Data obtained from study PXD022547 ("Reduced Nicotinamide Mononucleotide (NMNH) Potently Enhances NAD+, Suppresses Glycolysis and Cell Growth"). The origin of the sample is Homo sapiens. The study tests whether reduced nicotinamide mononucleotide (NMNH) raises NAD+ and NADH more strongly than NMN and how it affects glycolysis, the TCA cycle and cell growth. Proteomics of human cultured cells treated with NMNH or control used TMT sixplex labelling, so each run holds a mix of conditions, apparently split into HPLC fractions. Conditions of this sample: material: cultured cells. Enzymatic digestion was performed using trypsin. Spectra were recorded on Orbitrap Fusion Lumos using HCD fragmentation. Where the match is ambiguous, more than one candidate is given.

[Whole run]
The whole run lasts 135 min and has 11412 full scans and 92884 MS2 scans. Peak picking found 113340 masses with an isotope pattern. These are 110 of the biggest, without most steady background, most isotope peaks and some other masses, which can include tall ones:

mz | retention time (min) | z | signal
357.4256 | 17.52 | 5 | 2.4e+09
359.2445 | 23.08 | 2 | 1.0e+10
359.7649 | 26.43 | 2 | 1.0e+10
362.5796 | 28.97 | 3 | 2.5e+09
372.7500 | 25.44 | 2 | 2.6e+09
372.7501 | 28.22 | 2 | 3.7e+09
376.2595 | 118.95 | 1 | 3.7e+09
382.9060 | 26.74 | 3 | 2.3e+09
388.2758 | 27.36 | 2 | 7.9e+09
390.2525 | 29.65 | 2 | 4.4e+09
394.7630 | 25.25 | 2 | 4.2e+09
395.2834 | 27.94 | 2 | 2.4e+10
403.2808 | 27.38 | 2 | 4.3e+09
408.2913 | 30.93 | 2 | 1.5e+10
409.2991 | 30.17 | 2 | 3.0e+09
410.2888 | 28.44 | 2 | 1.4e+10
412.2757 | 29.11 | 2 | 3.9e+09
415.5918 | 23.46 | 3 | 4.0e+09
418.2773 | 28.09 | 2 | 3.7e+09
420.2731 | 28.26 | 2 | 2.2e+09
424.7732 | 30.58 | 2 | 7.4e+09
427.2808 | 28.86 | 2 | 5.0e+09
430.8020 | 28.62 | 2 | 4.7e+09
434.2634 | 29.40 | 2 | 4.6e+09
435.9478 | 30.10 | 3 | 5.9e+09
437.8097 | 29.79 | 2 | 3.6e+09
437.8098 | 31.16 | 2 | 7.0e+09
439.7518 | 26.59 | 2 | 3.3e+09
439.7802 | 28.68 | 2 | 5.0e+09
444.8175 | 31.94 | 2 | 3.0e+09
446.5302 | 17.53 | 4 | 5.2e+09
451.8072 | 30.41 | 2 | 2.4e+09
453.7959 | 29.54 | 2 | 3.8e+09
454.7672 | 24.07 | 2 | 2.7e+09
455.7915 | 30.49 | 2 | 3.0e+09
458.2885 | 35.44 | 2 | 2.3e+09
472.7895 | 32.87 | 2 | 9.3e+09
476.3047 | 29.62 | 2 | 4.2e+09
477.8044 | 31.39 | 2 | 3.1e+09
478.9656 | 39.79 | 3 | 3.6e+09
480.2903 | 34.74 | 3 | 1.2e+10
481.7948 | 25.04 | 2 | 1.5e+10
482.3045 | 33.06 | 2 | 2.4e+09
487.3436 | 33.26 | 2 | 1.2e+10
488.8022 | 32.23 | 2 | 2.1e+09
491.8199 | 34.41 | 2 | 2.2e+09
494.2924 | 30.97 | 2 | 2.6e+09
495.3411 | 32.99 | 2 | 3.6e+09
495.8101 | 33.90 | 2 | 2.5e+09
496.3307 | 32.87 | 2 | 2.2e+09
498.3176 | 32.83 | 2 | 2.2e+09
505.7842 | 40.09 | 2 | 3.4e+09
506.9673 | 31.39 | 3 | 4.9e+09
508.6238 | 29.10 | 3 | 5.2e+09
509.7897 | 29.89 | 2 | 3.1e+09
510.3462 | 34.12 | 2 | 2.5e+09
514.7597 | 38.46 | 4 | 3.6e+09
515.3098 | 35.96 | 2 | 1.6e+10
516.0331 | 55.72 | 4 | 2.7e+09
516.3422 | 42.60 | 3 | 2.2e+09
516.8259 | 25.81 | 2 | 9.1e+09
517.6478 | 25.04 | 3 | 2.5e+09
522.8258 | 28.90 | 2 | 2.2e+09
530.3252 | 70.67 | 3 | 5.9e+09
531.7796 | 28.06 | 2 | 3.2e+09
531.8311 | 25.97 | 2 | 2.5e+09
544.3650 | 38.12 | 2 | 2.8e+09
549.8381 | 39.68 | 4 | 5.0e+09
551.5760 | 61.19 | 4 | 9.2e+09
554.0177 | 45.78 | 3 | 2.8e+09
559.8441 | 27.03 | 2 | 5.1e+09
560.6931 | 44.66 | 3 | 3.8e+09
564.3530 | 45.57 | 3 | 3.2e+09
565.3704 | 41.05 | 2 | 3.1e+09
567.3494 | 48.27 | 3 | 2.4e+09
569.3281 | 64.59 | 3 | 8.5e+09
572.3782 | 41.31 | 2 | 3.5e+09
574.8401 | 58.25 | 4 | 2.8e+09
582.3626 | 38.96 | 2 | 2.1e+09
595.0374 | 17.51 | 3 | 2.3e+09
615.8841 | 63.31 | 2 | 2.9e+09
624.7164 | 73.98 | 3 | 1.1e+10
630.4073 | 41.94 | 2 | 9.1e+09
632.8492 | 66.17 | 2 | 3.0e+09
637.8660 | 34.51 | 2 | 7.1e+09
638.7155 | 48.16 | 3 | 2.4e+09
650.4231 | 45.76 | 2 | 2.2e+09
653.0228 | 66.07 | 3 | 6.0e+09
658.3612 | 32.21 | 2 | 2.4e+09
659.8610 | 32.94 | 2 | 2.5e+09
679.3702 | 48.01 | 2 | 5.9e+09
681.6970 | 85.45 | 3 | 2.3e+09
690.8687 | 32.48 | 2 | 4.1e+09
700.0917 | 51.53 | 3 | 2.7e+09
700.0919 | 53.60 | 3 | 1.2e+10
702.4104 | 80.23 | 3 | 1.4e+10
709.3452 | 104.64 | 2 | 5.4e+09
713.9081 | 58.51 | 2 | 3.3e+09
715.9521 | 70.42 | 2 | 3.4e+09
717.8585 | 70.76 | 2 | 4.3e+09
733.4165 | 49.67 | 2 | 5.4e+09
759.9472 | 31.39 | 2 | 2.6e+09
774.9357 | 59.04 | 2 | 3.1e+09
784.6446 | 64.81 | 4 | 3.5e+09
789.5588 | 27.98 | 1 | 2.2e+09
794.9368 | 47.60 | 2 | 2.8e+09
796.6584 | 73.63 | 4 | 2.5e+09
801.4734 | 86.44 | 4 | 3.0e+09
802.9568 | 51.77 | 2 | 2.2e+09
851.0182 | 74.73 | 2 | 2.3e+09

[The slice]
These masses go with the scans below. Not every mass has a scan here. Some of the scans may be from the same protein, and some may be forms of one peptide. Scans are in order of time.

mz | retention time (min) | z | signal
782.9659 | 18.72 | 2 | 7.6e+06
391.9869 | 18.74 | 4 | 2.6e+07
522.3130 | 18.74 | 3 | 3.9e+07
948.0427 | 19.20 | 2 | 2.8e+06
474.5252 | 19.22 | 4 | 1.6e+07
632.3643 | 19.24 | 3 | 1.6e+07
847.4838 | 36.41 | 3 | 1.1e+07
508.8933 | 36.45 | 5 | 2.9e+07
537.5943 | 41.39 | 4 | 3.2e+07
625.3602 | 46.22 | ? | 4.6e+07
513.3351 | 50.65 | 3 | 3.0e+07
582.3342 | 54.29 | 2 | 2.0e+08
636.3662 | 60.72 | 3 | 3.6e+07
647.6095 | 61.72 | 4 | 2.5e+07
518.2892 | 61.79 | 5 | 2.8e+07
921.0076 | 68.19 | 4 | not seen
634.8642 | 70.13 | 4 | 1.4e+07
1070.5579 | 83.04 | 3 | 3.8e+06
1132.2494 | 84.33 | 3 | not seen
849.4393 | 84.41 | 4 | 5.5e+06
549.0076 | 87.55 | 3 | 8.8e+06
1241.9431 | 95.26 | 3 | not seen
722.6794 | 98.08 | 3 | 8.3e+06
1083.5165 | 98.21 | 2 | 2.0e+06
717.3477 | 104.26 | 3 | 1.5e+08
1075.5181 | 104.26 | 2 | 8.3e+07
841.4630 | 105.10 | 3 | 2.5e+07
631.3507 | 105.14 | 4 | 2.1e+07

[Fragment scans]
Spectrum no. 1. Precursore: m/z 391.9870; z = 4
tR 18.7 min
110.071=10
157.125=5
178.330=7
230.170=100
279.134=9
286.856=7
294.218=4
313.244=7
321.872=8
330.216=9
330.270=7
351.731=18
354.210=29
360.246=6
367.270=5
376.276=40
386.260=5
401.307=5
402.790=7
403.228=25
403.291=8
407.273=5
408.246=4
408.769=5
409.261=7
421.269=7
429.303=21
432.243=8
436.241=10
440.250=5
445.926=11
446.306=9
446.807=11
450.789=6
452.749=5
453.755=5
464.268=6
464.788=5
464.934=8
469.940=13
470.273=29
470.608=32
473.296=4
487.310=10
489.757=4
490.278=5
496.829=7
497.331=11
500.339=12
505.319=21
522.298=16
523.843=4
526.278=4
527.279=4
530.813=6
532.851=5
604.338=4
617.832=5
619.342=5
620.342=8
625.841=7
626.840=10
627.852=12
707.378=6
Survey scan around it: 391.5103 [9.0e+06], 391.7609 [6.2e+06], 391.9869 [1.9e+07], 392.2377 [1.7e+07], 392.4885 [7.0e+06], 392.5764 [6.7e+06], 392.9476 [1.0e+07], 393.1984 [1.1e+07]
Candidates:
  (tmt)-K(tmt)DRSDEK(tmt) | very high
Source protein: RNA-binding protein with serine-rich domain 1 (RNPS1, Q15287)
Ion assignments: whole tag = 230.17, b3+++ = 286.86, b1++ = 294.22, b2++ = 351.73, b5+++ = 354.21, y1 = 376.28, b3-NH3++ = 421.27, y5++ = 432.24, b4-NH3++ = 464.79, b4++ = 473.30, y2-H2O = 487.31, y6++ = 489.76, y2 = 505.32, b5-NH3++ = 522.30, b5++ = 530.81, y3 = 620.34, y4 = 707.38

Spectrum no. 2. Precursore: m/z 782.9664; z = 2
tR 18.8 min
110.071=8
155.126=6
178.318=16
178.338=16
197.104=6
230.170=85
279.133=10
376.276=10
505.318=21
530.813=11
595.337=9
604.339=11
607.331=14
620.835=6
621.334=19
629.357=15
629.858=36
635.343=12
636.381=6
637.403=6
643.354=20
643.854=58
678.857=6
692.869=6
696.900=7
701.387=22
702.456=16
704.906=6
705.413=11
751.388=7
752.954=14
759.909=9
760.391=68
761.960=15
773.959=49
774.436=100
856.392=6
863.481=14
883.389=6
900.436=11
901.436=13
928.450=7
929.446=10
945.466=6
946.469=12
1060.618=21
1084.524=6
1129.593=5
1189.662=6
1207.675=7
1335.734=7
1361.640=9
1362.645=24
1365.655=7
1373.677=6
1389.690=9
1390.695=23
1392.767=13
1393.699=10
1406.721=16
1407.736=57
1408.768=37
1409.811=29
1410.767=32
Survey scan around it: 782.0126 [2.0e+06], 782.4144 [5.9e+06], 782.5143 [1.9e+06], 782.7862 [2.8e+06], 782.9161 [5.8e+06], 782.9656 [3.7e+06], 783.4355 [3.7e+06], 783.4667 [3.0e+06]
The same neutral mass as scan 1, in a different charge state and at about the same time. Shared peaks include scan 1's b5++, y1 and y2.
Candidates:
  (tmt)-K(tmt)DRSDEK(tmt) | low
Source protein: RNA-binding protein with serine-rich domain 1 (RNPS1, Q15287), if the peptide is right
Ion assignments: whole tag = 230.17, y1 = 376.28, y2 = 505.32, b5++ = 530.81, b6++ = 595.34, b2 = 702.46, precursor-H2O++ = 773.96, y5 = 863.48, b5 = 1060.62, b6 = 1189.66

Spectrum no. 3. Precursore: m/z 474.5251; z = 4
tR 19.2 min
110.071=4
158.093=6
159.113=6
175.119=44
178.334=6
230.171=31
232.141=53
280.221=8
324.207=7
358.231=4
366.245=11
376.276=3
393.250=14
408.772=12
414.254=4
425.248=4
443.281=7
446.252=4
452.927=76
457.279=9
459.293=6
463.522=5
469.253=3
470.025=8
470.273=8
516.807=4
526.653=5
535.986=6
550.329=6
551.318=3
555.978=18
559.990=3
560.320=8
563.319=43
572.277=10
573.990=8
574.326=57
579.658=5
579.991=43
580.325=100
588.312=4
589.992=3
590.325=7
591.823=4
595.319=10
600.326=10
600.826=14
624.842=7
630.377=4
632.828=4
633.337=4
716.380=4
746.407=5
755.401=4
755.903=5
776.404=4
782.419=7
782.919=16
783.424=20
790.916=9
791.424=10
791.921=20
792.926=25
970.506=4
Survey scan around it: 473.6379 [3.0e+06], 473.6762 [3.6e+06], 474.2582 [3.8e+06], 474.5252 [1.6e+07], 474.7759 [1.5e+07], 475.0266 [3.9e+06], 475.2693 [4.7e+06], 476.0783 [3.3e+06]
Candidates:
  (tmt)-GATK(tmt)ESSEK(tmt)DR | very high
Source protein: RNA-binding protein with serine-rich domain 1 (RNPS1, Q15287)
Ion assignments: y1-NH3 = 158.09, y1 = 175.12, whole tag = 230.17, y3++ = 324.21, b2 = 358.23, b4++ = 408.77, precursor-H2O++++ = 470.03, precursor-NH3++++ = 470.27, b6++ = 516.81, b9+++ = 535.99, b7-H2O++ = 551.32, b7++ = 560.32, b10+++ = 574.33, b8++ = 624.84, y3-NH3 = 630.38

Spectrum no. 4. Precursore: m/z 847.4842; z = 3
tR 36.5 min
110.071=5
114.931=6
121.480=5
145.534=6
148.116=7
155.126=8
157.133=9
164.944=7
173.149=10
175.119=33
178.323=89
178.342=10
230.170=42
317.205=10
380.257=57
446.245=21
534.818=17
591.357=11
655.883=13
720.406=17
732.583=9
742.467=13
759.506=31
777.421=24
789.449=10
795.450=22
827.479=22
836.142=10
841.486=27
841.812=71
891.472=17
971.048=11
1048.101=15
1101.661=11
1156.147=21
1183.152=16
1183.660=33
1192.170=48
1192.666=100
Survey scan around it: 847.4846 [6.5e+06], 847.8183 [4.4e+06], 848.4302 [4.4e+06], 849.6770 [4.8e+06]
Candidates:
  (tmt)-SEHQK(tmt)LEENIDNIK(tmt)R | very high
Source protein: DNA repair protein RAD50 (RAD50, Q92878)
Ion assignments: Imm-H = 110.07, y1 = 175.12, whole tag = 230.17, b1 = 317.21, y4++ = 380.26, b2 = 446.25, b5++ = 534.82, b6++ = 591.36, b7++ = 655.88, b8++ = 720.41, y4-NH3 = 742.47, y4 = 759.51, b9++ = 777.42, precursor-H2O+++ = 841.49, precursor-NH3+++ = 841.81, b11++ = 891.47, y12-NH3++ = 971.05, y13++ = 1048.10, y7 = 1101.66, b14++ = 1183.66

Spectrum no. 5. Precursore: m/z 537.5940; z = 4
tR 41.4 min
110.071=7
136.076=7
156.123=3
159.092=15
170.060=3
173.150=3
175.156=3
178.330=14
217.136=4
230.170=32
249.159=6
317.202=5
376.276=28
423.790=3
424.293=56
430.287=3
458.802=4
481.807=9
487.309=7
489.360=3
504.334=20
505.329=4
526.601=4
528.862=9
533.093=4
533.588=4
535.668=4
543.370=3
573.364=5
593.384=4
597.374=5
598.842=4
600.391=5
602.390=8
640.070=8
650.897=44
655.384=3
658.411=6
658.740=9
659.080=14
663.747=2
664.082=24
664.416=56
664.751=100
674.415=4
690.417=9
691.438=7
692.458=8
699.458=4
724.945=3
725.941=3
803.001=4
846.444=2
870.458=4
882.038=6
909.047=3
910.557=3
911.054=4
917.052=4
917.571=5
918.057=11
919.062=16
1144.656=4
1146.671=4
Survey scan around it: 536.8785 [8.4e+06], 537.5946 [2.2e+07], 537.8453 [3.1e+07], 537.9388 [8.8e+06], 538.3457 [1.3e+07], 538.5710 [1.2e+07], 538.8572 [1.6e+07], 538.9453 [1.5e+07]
Candidates:
  (tmt)-SLLGVK(tmt)EN(deam)NK(tmt)K(tmt) | very high
Source protein: RNA-binding protein with serine-rich domain 1 (RNPS1, Q15287)
Ion assignments: whole tag = 230.17, b1 = 317.20, y1 = 376.28, y3++ = 424.29, b2 = 430.29, y4++ = 481.81, b6++ = 528.86, precursor-H2O++++ = 533.09, y8+++ = 535.67, b3 = 543.37, y9+++ = 573.36, b7++ = 593.38, b4 = 600.39, b8++ = 650.90, b5 = 699.46, y8++ = 803.00

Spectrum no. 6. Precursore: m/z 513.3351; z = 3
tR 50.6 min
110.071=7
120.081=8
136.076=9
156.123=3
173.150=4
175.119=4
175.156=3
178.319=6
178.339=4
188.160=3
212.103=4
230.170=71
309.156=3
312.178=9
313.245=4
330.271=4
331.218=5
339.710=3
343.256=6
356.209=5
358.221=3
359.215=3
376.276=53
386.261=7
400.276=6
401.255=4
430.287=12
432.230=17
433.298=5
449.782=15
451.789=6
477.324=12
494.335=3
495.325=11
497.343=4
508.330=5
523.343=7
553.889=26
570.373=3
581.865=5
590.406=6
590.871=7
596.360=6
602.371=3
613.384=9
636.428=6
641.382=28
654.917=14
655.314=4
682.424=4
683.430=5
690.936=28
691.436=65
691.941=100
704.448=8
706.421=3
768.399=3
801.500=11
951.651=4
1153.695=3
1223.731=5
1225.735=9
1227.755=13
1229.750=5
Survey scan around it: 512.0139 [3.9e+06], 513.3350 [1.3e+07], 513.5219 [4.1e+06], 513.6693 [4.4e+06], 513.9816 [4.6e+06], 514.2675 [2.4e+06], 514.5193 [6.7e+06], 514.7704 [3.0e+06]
Candidates:
  (tmt)-SDIK(tmt)LFK(tmt) | very high
Source protein: Serine palmitoyltransferase 1 (SPTLC1, O15269)
Ion assignments: Imm-F = 120.08, whole tag = 230.17, y1 = 376.28, b2 = 432.23, b4++ = 451.79, y4++ = 497.34, b5++ = 508.33, y2 = 523.34, y5++ = 553.89, b6++ = 581.87, y3 = 636.43

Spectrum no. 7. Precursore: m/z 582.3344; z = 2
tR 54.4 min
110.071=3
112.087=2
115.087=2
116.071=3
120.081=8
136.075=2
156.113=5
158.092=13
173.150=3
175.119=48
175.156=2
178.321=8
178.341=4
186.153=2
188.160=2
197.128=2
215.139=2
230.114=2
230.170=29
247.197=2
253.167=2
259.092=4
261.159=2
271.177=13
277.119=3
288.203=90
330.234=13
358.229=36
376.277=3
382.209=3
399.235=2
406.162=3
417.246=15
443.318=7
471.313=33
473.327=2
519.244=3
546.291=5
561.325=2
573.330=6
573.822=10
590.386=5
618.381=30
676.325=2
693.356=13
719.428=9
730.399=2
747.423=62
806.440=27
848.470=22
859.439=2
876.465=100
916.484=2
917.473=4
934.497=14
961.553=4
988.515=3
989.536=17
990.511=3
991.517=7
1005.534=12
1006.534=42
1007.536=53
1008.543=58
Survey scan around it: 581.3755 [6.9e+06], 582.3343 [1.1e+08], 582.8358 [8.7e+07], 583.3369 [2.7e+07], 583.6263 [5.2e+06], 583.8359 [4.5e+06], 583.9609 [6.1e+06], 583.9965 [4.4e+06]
Candidates:
  (tmt)-QLFEELR | very high
Source protein: Pyruvate kinase PKM (PKM, P14618) (or a close relative)
Ion assignments: Imm-R-NH3 = 112.09, Imm-F = 120.08, y1-NH3 = 158.09, y1 = 175.12, whole tag = 230.17, internal EE = 259.09, internal LF = 261.16, y2-NH3 = 271.18, internal FE = 277.12, y2 = 288.20, a1 = 330.23, b1 = 358.23, y3-H2O = 399.24, internal FEE = 406.16, y3 = 417.25, a2 = 443.32, b2 = 471.31, internal LFEE = 519.24, y4 = 546.29, precursor-H2O++ = 573.33, precursor-NH3++ = 573.82, a3 = 590.39, b3 = 618.38, y5-NH3 = 676.33, y5 = 693.36, a4 = 719.43, b4-NH3 = 730.40, b4 = 747.42, y6 = 806.44, a5 = 848.47, b5-NH3 = 859.44, b5 = 876.47

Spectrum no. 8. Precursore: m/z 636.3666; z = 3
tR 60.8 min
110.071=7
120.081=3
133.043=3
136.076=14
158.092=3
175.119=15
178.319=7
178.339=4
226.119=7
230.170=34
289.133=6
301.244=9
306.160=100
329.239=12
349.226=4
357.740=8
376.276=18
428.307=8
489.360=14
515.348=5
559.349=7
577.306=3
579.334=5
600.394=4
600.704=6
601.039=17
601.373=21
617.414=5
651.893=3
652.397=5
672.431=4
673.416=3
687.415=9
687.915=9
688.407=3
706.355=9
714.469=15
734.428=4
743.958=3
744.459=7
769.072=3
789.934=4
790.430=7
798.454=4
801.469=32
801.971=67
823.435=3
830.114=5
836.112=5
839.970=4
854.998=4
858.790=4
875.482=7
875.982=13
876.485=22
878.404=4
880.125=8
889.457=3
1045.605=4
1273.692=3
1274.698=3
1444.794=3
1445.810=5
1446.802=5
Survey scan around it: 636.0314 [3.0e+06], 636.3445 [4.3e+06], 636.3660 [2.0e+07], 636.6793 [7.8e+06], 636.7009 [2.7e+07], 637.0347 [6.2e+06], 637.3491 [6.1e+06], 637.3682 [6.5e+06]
Candidates:
  (tmt)-VVMLK(tmt)GDTALDMR | very high
Source protein: DNA repair protein RAD50 (RAD50, Q92878)
Ion assignments: y1-NH3 = 158.09, y1 = 175.12, whole tag = 230.17, y2-NH3 = 289.13, a1 = 301.24, y2 = 306.16, b1 = 329.24, b2 = 428.31, b5++ = 515.35, b3 = 559.35, b7++ = 601.37, b8++ = 651.89, b8++ isotope = 652.40, b4 = 672.43, b9++ = 687.42, b9++ isotope = 687.92, y6 = 706.36, b10++ = 743.96, y12++ = 789.93, y12++ isotope = 790.43, b11++ = 801.47, y8 = 878.40

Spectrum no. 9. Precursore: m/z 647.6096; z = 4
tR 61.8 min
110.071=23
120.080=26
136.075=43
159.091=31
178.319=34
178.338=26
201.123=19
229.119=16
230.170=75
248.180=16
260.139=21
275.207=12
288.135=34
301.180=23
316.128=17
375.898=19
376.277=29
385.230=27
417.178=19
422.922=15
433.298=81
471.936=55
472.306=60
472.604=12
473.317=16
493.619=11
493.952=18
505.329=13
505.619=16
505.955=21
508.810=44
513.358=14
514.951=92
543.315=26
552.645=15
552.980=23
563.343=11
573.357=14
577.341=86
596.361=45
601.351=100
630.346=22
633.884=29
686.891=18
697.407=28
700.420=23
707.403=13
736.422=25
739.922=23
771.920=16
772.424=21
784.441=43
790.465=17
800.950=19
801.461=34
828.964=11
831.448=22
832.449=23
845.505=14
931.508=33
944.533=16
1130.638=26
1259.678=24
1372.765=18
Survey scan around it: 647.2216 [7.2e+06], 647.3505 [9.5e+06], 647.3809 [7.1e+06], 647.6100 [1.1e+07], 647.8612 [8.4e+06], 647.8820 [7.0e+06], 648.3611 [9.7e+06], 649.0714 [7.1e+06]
Candidates:
  (tmt)-NVTK(tmt)DHIM(ox)EIFSTYGK(tmt) isolated at M+1 | very high
Source protein: RNA-binding protein with serine-rich domain 1 (RNPS1, Q15287)
Ion assignments: Imm-H = 110.07, Imm-F = 120.08, Imm-Y = 136.08, internal VT = 201.12, whole tag = 230.17, y1 = 376.28, b6+++ = 385.23, b7+++ = 422.92, y2 = 433.30, b8+++ = 471.94, b5++ = 508.81, b9+++ = 514.95, b10+++ = 552.65, b10+++ isotope = 552.98, b6++ = 577.34, y3 = 596.36, b7++ = 633.88, y4 = 697.41, b8++ = 707.40, b9++ = 771.92, b9++ isotope = 772.42, y5 = 784.44, y6 = 931.51

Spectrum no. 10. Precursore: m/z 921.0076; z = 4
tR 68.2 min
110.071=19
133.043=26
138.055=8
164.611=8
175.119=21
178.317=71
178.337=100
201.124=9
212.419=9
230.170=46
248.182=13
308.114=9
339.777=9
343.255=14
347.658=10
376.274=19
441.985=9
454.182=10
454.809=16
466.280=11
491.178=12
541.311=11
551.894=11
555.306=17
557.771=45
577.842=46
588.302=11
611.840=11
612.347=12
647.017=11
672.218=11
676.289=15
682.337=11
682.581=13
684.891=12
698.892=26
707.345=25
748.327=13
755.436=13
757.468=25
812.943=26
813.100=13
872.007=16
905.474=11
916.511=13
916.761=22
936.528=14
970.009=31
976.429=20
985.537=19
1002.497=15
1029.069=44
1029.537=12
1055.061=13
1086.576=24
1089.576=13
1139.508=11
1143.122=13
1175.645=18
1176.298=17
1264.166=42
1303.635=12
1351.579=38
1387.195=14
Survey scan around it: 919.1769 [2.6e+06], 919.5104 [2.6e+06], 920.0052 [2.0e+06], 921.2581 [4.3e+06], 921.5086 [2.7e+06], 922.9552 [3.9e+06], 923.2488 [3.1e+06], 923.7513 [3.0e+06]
Candidates:
  (tmt)-ALK(tmt)HMDGGQIDGQEITATAVLAPWPRPPPR | high
Source protein: RNA-binding protein with serine-rich domain 1 (RNPS1, Q15287)
Ion assignments: Imm-H = 110.07, y1 = 175.12, whole tag = 230.17, b4++ = 454.81, y4 = 466.28, b6++ = 577.84, b14+++ = 647.02, b9++ = 698.89, b10++ = 755.44, b11++ = 812.94, y16++ = 872.01, b13++ = 905.47, precursor-H2O++++ = 916.51, precursor-NH3++++ = 916.76, y17++ = 936.53, b14++ = 970.01, y8-NH3 = 985.54, y19++ = 1029.07, y20++ = 1086.58, y21++ = 1143.12, y24++ = 1264.17, y26++ = 1387.20

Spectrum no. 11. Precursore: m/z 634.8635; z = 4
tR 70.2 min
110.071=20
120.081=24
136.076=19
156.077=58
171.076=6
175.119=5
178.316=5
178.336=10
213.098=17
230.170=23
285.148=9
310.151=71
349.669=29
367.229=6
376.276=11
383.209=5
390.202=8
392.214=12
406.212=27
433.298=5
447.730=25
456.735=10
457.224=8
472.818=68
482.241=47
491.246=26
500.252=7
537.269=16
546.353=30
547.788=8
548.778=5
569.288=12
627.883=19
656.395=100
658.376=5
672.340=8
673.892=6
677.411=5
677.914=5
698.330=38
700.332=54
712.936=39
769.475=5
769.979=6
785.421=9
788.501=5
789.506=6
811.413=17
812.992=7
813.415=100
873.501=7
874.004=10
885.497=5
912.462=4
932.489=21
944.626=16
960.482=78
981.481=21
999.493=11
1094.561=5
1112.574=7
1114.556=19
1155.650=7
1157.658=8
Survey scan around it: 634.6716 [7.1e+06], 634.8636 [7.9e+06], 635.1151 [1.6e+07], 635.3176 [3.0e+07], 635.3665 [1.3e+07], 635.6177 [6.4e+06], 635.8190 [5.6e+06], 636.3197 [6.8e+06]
Candidates:
  (tmt)-HSDELTSLLGYFPNK(tmt)K(tmt) | very high
Source protein: DNA repair protein RAD50 (RAD50, Q92878)
Ion assignments: Imm-H = 110.07, Imm-F = 120.08, Imm-Y = 136.08, whole tag = 230.17, b3++ = 285.15, b4++ = 349.67, b1 = 367.23, y1 = 376.28, b5++ = 406.21, b6-H2O++ = 447.73, b6++ = 456.74, y4++ = 472.82, b7-H2O++ = 491.25, b7++ = 500.25, y5++ = 546.35, b8-H2O++ = 547.79, b3 = 569.29, y6++ = 627.88, y7++ = 656.40, b4 = 698.33, y8++ = 712.94, y9++ = 769.48, y9++ isotope = 769.98, b5 = 811.41, y10++ = 812.99, b6 = 912.46, y4 = 944.63, b7-H2O = 981.48, b7 = 999.49, b8-H2O = 1094.56, b8 = 1112.57
Probably mixed in: (tmt)-C(cam)FYLFPGH, charge 2, m/z 635.32; its peaks: y1 = 156.08, y2 = 213.10, y3 = 310.15, b2 = 537.27, b3 = 700.33, b4 = 813.42, b5 = 960.48, b7 = 1114.56

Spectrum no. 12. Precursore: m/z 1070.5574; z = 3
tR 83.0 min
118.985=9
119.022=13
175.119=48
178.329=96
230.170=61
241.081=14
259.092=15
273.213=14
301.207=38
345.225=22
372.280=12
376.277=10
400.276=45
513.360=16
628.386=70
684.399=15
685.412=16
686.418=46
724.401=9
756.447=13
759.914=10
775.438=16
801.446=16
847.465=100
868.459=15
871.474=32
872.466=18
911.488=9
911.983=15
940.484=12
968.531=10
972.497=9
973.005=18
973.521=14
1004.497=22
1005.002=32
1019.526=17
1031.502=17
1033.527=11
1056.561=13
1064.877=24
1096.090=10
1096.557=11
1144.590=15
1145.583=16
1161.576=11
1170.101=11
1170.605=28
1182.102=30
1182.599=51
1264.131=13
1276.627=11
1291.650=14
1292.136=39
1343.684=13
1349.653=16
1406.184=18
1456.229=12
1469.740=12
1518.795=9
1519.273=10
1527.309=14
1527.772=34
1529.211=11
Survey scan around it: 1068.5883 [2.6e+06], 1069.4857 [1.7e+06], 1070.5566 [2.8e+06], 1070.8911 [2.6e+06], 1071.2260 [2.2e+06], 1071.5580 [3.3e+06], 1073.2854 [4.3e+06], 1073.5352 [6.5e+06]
Candidates:
  (tmt)-AVLDGADC(cam)IMLSGETAK(tmt)GDYPLEAVR | very high
Source protein: Pyruvate kinase PKM (PKM, P14618)
Ion assignments: y1 = 175.12, whole tag = 230.17, a1 = 273.21, b1 = 301.21, y3 = 345.23, a2 = 372.28, b2 = 400.28, b3 = 513.36, b4 = 628.39, y6 = 684.40, b5 = 685.41, y11++ = 724.40, b6 = 756.45, y7 = 847.47, b7 = 871.47, y15++ = 911.49, y15++ isotope = 911.98, y9 = 1019.53, b8 = 1031.50, precursor-NH3+++ = 1064.88, b17++ = 1096.09, b9 = 1144.59, y19-NH3++ = 1161.58, y19++ = 1170.10, y19++ isotope = 1170.61, b19++ = 1182.10, b19++ isotope = 1182.60, y22++ = 1291.65

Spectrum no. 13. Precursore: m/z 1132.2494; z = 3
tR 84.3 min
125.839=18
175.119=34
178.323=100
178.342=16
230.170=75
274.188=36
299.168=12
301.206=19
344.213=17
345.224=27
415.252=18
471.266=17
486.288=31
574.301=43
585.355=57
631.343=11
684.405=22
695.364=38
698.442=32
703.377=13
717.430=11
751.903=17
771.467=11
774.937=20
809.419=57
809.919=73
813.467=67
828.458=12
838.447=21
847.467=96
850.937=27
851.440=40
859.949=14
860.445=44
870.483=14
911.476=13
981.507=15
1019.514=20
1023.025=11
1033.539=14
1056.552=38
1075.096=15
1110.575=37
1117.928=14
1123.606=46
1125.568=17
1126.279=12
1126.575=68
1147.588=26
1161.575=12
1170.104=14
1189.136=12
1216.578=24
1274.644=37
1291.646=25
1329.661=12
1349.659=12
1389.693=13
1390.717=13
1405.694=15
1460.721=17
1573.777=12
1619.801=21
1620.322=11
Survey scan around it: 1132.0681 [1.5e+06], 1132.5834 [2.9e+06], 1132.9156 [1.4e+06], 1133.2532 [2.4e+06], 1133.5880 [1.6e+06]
Compared with scan 12, this peptide measures about 185.08 Da heavier. Recurring here: that scan's y1, y3, y6, y7, y9, y15++, y19++ and y22++. Shifted by that mass: scan 12's b2 to 585.36 (b4 here), b3 to 698.44 (b5 here), b4 to 813.47 (b6 here), b5 to 870.48 (b7 here), b7 to 1056.55 (b9 here).
Candidates:
  (tmt)-ANAVLDGADC(cam)IMLSGETAK(tmt)GDYPLEAVR | very high
Source protein: Pyruvate kinase PKM (PKM, P14618)
Ion assignments: y1 = 175.12, whole tag = 230.17, y2 = 274.19, b1 = 301.21, y3 = 345.22, b2 = 415.25, b3 = 486.29, b4 = 585.36, y6 = 684.41, b5 = 698.44, y12++ = 774.94, b6 = 813.47, y7 = 847.47, b7 = 870.48, y15++ = 911.48, y9 = 1019.51, y17++ = 1033.54, b9 = 1056.55, precursor-NH3+++ = 1126.58, y19-NH3++ = 1161.58, y19++ = 1170.10, b10 = 1216.58, b21++ = 1274.64, y22++ = 1291.65, b11 = 1329.66, y24++ = 1405.69, b12 = 1460.72, b13 = 1573.78

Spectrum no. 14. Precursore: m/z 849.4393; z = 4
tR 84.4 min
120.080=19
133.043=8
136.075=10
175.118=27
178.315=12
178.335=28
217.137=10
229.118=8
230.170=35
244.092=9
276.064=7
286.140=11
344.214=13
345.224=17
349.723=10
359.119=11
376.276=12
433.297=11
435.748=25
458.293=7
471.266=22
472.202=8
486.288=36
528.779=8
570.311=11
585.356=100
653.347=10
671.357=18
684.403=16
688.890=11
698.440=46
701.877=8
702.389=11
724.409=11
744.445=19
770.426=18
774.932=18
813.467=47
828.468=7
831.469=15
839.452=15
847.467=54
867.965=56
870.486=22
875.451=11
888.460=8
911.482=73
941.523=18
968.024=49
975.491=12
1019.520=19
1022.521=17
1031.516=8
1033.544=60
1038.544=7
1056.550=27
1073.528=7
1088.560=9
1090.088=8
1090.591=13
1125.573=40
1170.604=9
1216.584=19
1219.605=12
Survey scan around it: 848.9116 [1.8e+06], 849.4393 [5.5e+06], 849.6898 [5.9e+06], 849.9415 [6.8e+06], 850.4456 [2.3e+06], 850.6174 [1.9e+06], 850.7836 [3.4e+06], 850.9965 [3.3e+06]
The same neutral mass as scan 13, in a different charge state and at about the same time. The peaks in common include that scan's y1, y3, y6, y7, y9, y12++, y15++ and y17++.
Candidates:
  (tmt)-ANAVLDGADC(cam)IMLSGETAK(tmt)GDYPLEAVR | very high
Source protein: Pyruvate kinase PKM (PKM, P14618)
Ion assignments: Imm-C(cam) = 133.04, Imm-Y = 136.08, y1 = 175.12, internal LD = 229.12, whole tag = 230.17, internal DGA = 244.09, internal DC(cam) = 276.06, internal LDG = 286.14, y3 = 345.22, internal DGAD = 359.12, a3 = 458.29, b3 = 486.29, b4 = 585.36, y6 = 684.40, y10++ = 688.89, b5 = 698.44, y11++ = 724.41, y12++ = 774.93, b6 = 813.47, y13++ = 839.45, y7 = 847.47, y14++ = 867.97, b7 = 870.49, y15++ = 911.48, b8 = 941.52, y16++ = 968.02, y9 = 1019.52, y17++ = 1033.54, b9-H2O = 1038.54, b9 = 1056.55, y18++ = 1090.09, y18++ isotope = 1090.59, b10 = 1216.58

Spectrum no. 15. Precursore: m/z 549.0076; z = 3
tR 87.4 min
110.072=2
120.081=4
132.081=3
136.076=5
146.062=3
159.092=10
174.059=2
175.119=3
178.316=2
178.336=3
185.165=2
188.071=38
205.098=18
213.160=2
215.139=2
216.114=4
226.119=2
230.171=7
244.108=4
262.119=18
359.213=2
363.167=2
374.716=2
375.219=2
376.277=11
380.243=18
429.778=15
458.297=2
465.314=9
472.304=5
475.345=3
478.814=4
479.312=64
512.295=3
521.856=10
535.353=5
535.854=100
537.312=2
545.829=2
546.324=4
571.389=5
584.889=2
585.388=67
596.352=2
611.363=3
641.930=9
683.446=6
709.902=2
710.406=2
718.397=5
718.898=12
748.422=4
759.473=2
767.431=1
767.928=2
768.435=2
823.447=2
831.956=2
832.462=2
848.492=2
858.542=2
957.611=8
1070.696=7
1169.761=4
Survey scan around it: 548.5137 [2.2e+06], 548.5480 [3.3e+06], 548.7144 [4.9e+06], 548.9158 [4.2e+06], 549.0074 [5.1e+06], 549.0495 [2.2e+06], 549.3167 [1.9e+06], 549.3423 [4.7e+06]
Candidates:
  (tmt)-K(tmt)GDVVIVLTGW | very high
Source protein: Pyruvate kinase PKM (PKM, P14618)
Ion assignments: Imm-W = 159.09, internal VI-CO = 185.17, y1 = 205.10, internal VI = 213.16, internal LT = 215.14, whole tag = 230.17, y2-H2O = 244.11, y2 = 262.12, y3 = 363.17, b3++ = 380.24, b4++ = 429.78, b5++ = 479.31, b6++ = 535.85, b7++ = 585.39, b8++ = 641.93, b9-H2O++ = 683.45, b3 = 759.47, b4 = 858.54, b5 = 957.61, b6 = 1070.70, b7 = 1169.76

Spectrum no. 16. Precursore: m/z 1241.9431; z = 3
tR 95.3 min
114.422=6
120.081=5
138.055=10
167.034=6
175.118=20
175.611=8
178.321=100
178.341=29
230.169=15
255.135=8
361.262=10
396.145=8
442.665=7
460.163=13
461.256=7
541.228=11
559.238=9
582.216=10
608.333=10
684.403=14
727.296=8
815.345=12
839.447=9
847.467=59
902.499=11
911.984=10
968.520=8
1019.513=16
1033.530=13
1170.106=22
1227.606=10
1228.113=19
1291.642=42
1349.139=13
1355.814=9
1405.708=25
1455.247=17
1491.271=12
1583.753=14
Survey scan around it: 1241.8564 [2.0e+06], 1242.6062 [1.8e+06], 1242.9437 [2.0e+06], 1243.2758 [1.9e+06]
Against scan 14, this peptide measures about 329.08 Da heavier. Shared peaks include scan 14's y1, y6, y7, y9, y13++ and y17++.
Candidates:
  AEGSDVANAVLDGADC(cam)IMLSGETAK(tmt)GDYPLEAVR | high
Source protein: Pyruvate kinase PKM (PKM, P14618)
Ion assignments: y1 = 175.12, whole tag = 230.17, b5 = 460.16, b6-H2O = 541.23, b6 = 559.24, y6 = 684.40, b8-NH3 = 727.30, b9 = 815.35, y13++ = 839.45, y7 = 847.47, y9 = 1019.51, y17++ = 1033.53, y19++ = 1170.11, y20++ = 1227.61, y20++ isotope = 1228.11, y22++ = 1291.64, y23++ = 1349.14, y24++ = 1405.71, y25++ = 1455.25

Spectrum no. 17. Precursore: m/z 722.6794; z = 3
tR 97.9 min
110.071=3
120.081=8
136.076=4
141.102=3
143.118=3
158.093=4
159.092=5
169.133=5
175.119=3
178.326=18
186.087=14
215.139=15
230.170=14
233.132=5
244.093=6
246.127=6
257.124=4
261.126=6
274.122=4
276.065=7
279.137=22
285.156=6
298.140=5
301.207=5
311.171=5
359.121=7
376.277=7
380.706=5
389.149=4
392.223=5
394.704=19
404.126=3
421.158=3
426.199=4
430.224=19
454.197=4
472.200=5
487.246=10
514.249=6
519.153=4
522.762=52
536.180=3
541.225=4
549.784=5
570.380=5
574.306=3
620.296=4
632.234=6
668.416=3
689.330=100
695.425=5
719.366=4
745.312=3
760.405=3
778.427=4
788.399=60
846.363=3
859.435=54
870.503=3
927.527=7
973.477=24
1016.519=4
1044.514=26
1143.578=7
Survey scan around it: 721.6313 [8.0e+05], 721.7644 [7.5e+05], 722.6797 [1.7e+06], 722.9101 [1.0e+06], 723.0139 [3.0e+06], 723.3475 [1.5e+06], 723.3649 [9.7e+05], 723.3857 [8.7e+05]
Candidates:
  (tmt)-AEGSDVANAVLDGADC(cam)IM(ox)L | very high
Source protein: Pyruvate kinase PKM (PKM, P14618)
Ion assignments: internal AN-CO = 158.09, internal AN = 186.09, y2-CH4SO = 215.14, whole tag = 230.17, internal DGA = 244.09, internal C(cam)I-CO = 246.13, internal ANA = 257.12, y2-H2O = 261.13, internal C(cam)I = 274.12, internal DC(cam) = 276.07, y2 = 279.14, internal VAN = 285.16, b1 = 301.21, internal DGAD = 359.12, internal DC(cam)I = 389.15, y3 = 392.22, internal GADC(cam) = 404.13, internal C(cam)IM(ox) = 421.16, b4 = 574.31, b5 = 689.33, a6 = 760.41, b6 = 788.40, y8-CH4SO = 846.36, b7 = 859.44, b8 = 973.48, a9 = 1016.52, b9 = 1044.51, b10 = 1143.58

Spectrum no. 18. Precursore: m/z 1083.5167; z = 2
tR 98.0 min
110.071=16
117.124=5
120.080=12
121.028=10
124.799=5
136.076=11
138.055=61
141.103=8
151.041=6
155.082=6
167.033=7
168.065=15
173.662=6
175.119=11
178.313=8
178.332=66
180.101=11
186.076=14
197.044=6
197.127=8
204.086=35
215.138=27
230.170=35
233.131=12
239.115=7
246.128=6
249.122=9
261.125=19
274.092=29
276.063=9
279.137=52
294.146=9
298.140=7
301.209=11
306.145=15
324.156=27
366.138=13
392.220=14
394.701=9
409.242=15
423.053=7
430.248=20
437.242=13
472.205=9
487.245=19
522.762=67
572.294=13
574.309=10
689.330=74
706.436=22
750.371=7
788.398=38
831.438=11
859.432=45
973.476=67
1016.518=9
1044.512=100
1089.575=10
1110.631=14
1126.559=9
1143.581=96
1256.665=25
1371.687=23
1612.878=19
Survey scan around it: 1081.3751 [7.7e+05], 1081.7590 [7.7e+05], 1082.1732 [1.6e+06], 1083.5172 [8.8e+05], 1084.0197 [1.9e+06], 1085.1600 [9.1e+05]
The same neutral mass as scan 17, at another charge and at about the same time. Recurring here: that scan's b5, b6, b7, b8, b9, b10, y2 and y3.
Candidates:
  (tmt)-AEGSDVANAVLDGADC(cam)IM(ox)L | very high
Source protein: Pyruvate kinase PKM (PKM, P14618)
Ion assignments: y2-CH4SO = 215.14, whole tag = 230.17, y2-H2O = 261.13, internal DC(cam) = 276.06, y2 = 279.14, b1 = 301.21, y3 = 392.22, b2 = 430.25, b4 = 574.31, b5 = 689.33, b6 = 788.40, a7 = 831.44, b7 = 859.43, b8 = 973.48, a9 = 1016.52, b9 = 1044.51, b10-NH3 = 1126.56, b10 = 1143.58, b11 = 1256.67, b12 = 1371.69

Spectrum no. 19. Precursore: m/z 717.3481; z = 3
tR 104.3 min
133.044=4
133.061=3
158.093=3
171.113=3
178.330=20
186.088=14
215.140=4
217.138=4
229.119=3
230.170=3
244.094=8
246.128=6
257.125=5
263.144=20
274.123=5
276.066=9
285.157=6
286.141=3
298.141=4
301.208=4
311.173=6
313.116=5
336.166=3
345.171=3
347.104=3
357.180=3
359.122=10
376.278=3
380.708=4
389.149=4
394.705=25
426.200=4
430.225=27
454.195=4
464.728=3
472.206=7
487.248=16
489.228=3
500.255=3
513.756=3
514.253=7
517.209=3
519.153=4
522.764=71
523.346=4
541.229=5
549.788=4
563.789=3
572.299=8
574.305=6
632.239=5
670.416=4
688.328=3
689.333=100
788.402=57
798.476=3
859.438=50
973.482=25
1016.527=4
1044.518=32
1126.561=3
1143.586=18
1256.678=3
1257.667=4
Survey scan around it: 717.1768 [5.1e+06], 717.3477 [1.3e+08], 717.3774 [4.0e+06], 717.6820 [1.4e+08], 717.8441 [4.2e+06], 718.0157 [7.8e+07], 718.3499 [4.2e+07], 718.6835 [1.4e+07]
Compared with scan 17, this peptide measures about 15.99 Da lighter. Recurring here: that scan's b1, b4, b5, b6, b7, b8, b9 and b10. Moved by the same mass: scan 17's y2 to 263.14.
Candidates:
  (tmt)-AEGSDVANAVLDGADC(cam)IML | very high
Source protein: Pyruvate kinase PKM (PKM, P14618)
Ion assignments: Imm-C(cam) = 133.04, internal AN-CO = 158.09, internal VA = 171.11, internal AN = 186.09, internal LD = 229.12, whole tag = 230.17, internal DGA = 244.09, internal C(cam)I-CO = 246.13, internal ANA = 257.13, y2 = 263.14, internal C(cam)I = 274.12, internal DC(cam) = 276.07, internal VAN = 285.16, internal DVA = 286.14, b1 = 301.21, internal ADC(cam) = 347.10, internal LDGA = 357.18, internal DGAD = 359.12, internal DC(cam)I = 389.15, b4 = 574.31, b5 = 689.33, b6 = 788.40, b7 = 859.44, b8 = 973.48, a9 = 1016.53, b9 = 1044.52, b10-NH3 = 1126.56, b10 = 1143.59, b11 = 1256.68

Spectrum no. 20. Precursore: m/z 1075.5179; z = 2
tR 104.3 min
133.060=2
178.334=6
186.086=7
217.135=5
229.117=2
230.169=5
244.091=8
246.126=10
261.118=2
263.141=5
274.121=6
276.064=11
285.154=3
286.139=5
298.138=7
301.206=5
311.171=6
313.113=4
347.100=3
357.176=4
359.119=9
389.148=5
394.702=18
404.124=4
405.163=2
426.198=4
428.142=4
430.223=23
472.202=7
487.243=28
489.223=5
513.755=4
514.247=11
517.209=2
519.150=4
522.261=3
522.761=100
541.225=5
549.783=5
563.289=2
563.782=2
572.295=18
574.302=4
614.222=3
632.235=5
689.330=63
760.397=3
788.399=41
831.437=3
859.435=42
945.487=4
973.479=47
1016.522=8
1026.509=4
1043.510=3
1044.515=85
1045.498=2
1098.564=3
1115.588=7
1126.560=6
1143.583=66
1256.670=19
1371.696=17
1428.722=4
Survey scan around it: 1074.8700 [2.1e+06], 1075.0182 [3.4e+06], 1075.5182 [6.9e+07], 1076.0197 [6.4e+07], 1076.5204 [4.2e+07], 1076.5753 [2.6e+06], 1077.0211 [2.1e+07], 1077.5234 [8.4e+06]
The same neutral mass as scan 19, at another charge and at about the same time. Shared peaks include that scan's b5, b6, b7, b8, b9, b10, b11 and y2.
Candidates:
  (tmt)-AEGSDVANAVLDGADC(cam)IML | very high
Source protein: Pyruvate kinase PKM (PKM, P14618)
Ion assignments: internal AN = 186.09, internal LD = 229.12, whole tag = 230.17, internal DGA = 244.09, internal C(cam)I-CO = 246.13, y2 = 263.14, internal C(cam)I = 274.12, internal DC(cam) = 276.06, internal VAN = 285.15, internal DVA = 286.14, b1 = 301.21, internal ADC(cam) = 347.10, internal LDGA = 357.18, internal DGAD = 359.12, internal DC(cam)I = 389.15, internal GADC(cam) = 404.12, internal C(cam)IM = 405.16, b4 = 574.30, b5 = 689.33, b6 = 788.40, a7 = 831.44, b7 = 859.44, a8 = 945.49, b8 = 973.48, a9 = 1016.52, b9-H2O = 1026.51, b9 = 1044.52, a10 = 1115.59, b10-NH3 = 1126.56, b10 = 1143.58, b11 = 1256.67, b12 = 1371.70, b13 = 1428.72

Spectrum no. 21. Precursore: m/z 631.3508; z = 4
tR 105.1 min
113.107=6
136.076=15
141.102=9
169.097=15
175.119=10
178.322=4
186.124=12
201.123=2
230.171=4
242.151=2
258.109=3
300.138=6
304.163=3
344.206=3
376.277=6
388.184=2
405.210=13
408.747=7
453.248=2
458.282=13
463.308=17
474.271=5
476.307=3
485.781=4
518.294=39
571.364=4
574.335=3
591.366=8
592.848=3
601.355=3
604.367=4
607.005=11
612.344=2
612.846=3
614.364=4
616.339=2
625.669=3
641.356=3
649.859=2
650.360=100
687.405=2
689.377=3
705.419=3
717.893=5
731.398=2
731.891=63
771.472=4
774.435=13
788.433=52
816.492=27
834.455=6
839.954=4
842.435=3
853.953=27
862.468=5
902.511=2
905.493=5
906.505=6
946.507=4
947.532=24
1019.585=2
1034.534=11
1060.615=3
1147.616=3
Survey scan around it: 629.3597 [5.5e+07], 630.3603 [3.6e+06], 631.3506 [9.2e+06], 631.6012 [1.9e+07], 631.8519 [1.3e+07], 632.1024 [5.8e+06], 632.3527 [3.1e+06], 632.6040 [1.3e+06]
Candidates:
  (tmt)-VFQTEAELQEVISDLQSK(tmt) | high
Source protein: DNA repair protein RAD50 (RAD50, Q92878)
Ion assignments: whole tag = 230.17, y1 = 376.28, y2 = 463.31, b2 = 476.31, y3-NH3 = 574.34, y3 = 591.37, b3 = 604.37, b4-H2O = 687.41, b4 = 705.42, b5 = 834.46, b6 = 905.49, y6 = 906.51, y7 = 1019.59, b7 = 1034.53, b8 = 1147.62

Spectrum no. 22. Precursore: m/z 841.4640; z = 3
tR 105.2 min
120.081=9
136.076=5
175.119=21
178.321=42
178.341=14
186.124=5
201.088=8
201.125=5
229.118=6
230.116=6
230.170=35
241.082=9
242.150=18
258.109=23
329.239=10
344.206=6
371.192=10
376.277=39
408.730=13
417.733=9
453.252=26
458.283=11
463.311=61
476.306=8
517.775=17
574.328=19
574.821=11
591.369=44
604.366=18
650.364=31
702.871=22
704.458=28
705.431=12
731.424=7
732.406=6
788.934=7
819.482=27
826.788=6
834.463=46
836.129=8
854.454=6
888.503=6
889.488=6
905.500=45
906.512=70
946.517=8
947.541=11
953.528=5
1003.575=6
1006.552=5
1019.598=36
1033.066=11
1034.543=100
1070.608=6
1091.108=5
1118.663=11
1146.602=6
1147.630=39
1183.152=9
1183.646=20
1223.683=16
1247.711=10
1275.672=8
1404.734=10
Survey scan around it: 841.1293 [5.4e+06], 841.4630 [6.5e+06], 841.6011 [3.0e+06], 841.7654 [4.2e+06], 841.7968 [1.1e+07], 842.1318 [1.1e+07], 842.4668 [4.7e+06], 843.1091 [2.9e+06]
The same neutral mass as scan 21, in a different charge state and at about the same time. Recurring here: that scan's b6, b7, b8, y1, y2, y3, y6 and y7.
Candidates:
  (tmt)-VFQTEAELQEVISDLQSK(tmt) | very high
Source protein: DNA repair protein RAD50 (RAD50, Q92878)
Ion assignments: Imm-F = 120.08, internal EA = 201.09, internal IS = 201.13, internal EV = 229.12, internal QT = 230.12, whole tag = 230.17, internal LQ = 242.15, internal QE = 258.11, b1 = 329.24, internal ELQ = 371.19, y1 = 376.28, y2 = 463.31, b2 = 476.31, y3 = 591.37, b3 = 604.37, y4 = 704.46, y5 = 819.48, b5 = 834.46, y6-H2O = 888.50, y6-NH3 = 889.49, b6 = 905.50, y6 = 906.51, a7 = 1006.55, y7 = 1019.60, b7 = 1034.54, y8 = 1118.66, b8 = 1147.63, y9 = 1247.71, b9 = 1275.67, b10 = 1404.73

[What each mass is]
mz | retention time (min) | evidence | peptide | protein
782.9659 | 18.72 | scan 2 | (tmt)-K(tmt)DRSDEK(tmt) (uncertain) | RNPS1, if the peptide is right
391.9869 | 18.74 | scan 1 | (tmt)-K(tmt)DRSDEK(tmt) | RNPS1
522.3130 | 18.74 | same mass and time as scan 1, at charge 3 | (tmt)-K(tmt)DRSDEK(tmt) | RNPS1
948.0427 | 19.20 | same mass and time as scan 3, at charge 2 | (tmt)-GATK(tmt)ESSEK(tmt)DR | RNPS1
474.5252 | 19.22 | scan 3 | (tmt)-GATK(tmt)ESSEK(tmt)DR | RNPS1
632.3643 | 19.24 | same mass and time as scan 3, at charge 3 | (tmt)-GATK(tmt)ESSEK(tmt)DR | RNPS1
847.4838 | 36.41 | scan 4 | (tmt)-SEHQK(tmt)LEENIDNIK(tmt)R | RAD50
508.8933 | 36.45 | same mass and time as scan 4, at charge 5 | (tmt)-SEHQK(tmt)LEENIDNIK(tmt)R | RAD50
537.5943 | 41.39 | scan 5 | (tmt)-SLLGVK(tmt)EN(deam)NK(tmt)K(tmt) | RNPS1
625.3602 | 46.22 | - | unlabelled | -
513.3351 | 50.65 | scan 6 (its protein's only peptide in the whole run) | (tmt)-SDIK(tmt)LFK(tmt) | SPTLC1 (rests on one peptide)
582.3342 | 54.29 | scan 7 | (tmt)-QLFEELR | PKM (or a close relative)
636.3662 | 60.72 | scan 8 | (tmt)-VVMLK(tmt)GDTALDMR | RAD50
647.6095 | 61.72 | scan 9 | (tmt)-NVTK(tmt)DHIM(ox)EIFSTYGK(tmt) isolated at M+1 | RNPS1
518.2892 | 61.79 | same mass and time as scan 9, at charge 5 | (tmt)-NVTK(tmt)DHIM(ox)EIFSTYGK(tmt) isolated at M+1 | RNPS1
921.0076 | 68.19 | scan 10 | (tmt)-ALK(tmt)HMDGGQIDGQEITATAVLAPWPRPPPR | RNPS1
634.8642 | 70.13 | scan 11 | (tmt)-HSDELTSLLGYFPNK(tmt)K(tmt) | RAD50
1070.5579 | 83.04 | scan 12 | (tmt)-AVLDGADC(cam)IMLSGETAK(tmt)GDYPLEAVR | PKM
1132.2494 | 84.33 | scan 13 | (tmt)-ANAVLDGADC(cam)IMLSGETAK(tmt)GDYPLEAVR | PKM
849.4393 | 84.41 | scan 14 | (tmt)-ANAVLDGADC(cam)IMLSGETAK(tmt)GDYPLEAVR | PKM
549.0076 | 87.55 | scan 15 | (tmt)-K(tmt)GDVVIVLTGW | PKM
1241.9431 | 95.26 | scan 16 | AEGSDVANAVLDGADC(cam)IMLSGETAK(tmt)GDYPLEAVR | PKM
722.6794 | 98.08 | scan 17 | (tmt)-AEGSDVANAVLDGADC(cam)IM(ox)L | PKM
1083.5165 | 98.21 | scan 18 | (tmt)-AEGSDVANAVLDGADC(cam)IM(ox)L | PKM
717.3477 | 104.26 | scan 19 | (tmt)-AEGSDVANAVLDGADC(cam)IML | PKM
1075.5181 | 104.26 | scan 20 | (tmt)-AEGSDVANAVLDGADC(cam)IML | PKM
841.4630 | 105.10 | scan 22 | (tmt)-VFQTEAELQEVISDLQSK(tmt) | RAD50
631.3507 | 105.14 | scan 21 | (tmt)-VFQTEAELQEVISDLQSK(tmt) | RAD50

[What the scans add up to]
- Scans 1, 3, 5, 9 and 10: 5 peptides of RNA-binding protein with serine-rich domain 1 (RNPS1, Q15287). These scans cover residues 10-20, 32-38, 47-57, 171-186 and 219-248 of its 305 residues. Scan 2 may belong here too.
- Scans 4, 8, 11, 21 and 22: 4 peptides of DNA repair protein RAD50 (RAD50, Q92878). These scans cover residues 559-574, 687-704, 1055-1069 and 1186-1198 of its 1312 residues.
- Scans 7, 12, 13, 14, 15, 16, 17, 18, 19 and 20: 6 peptides of Pyruvate kinase PKM (PKM, P14618). These scans cover residues 343-376, 393-399 and 505-515 of its 531 residues. 1 of the peptides could also come from a close relative.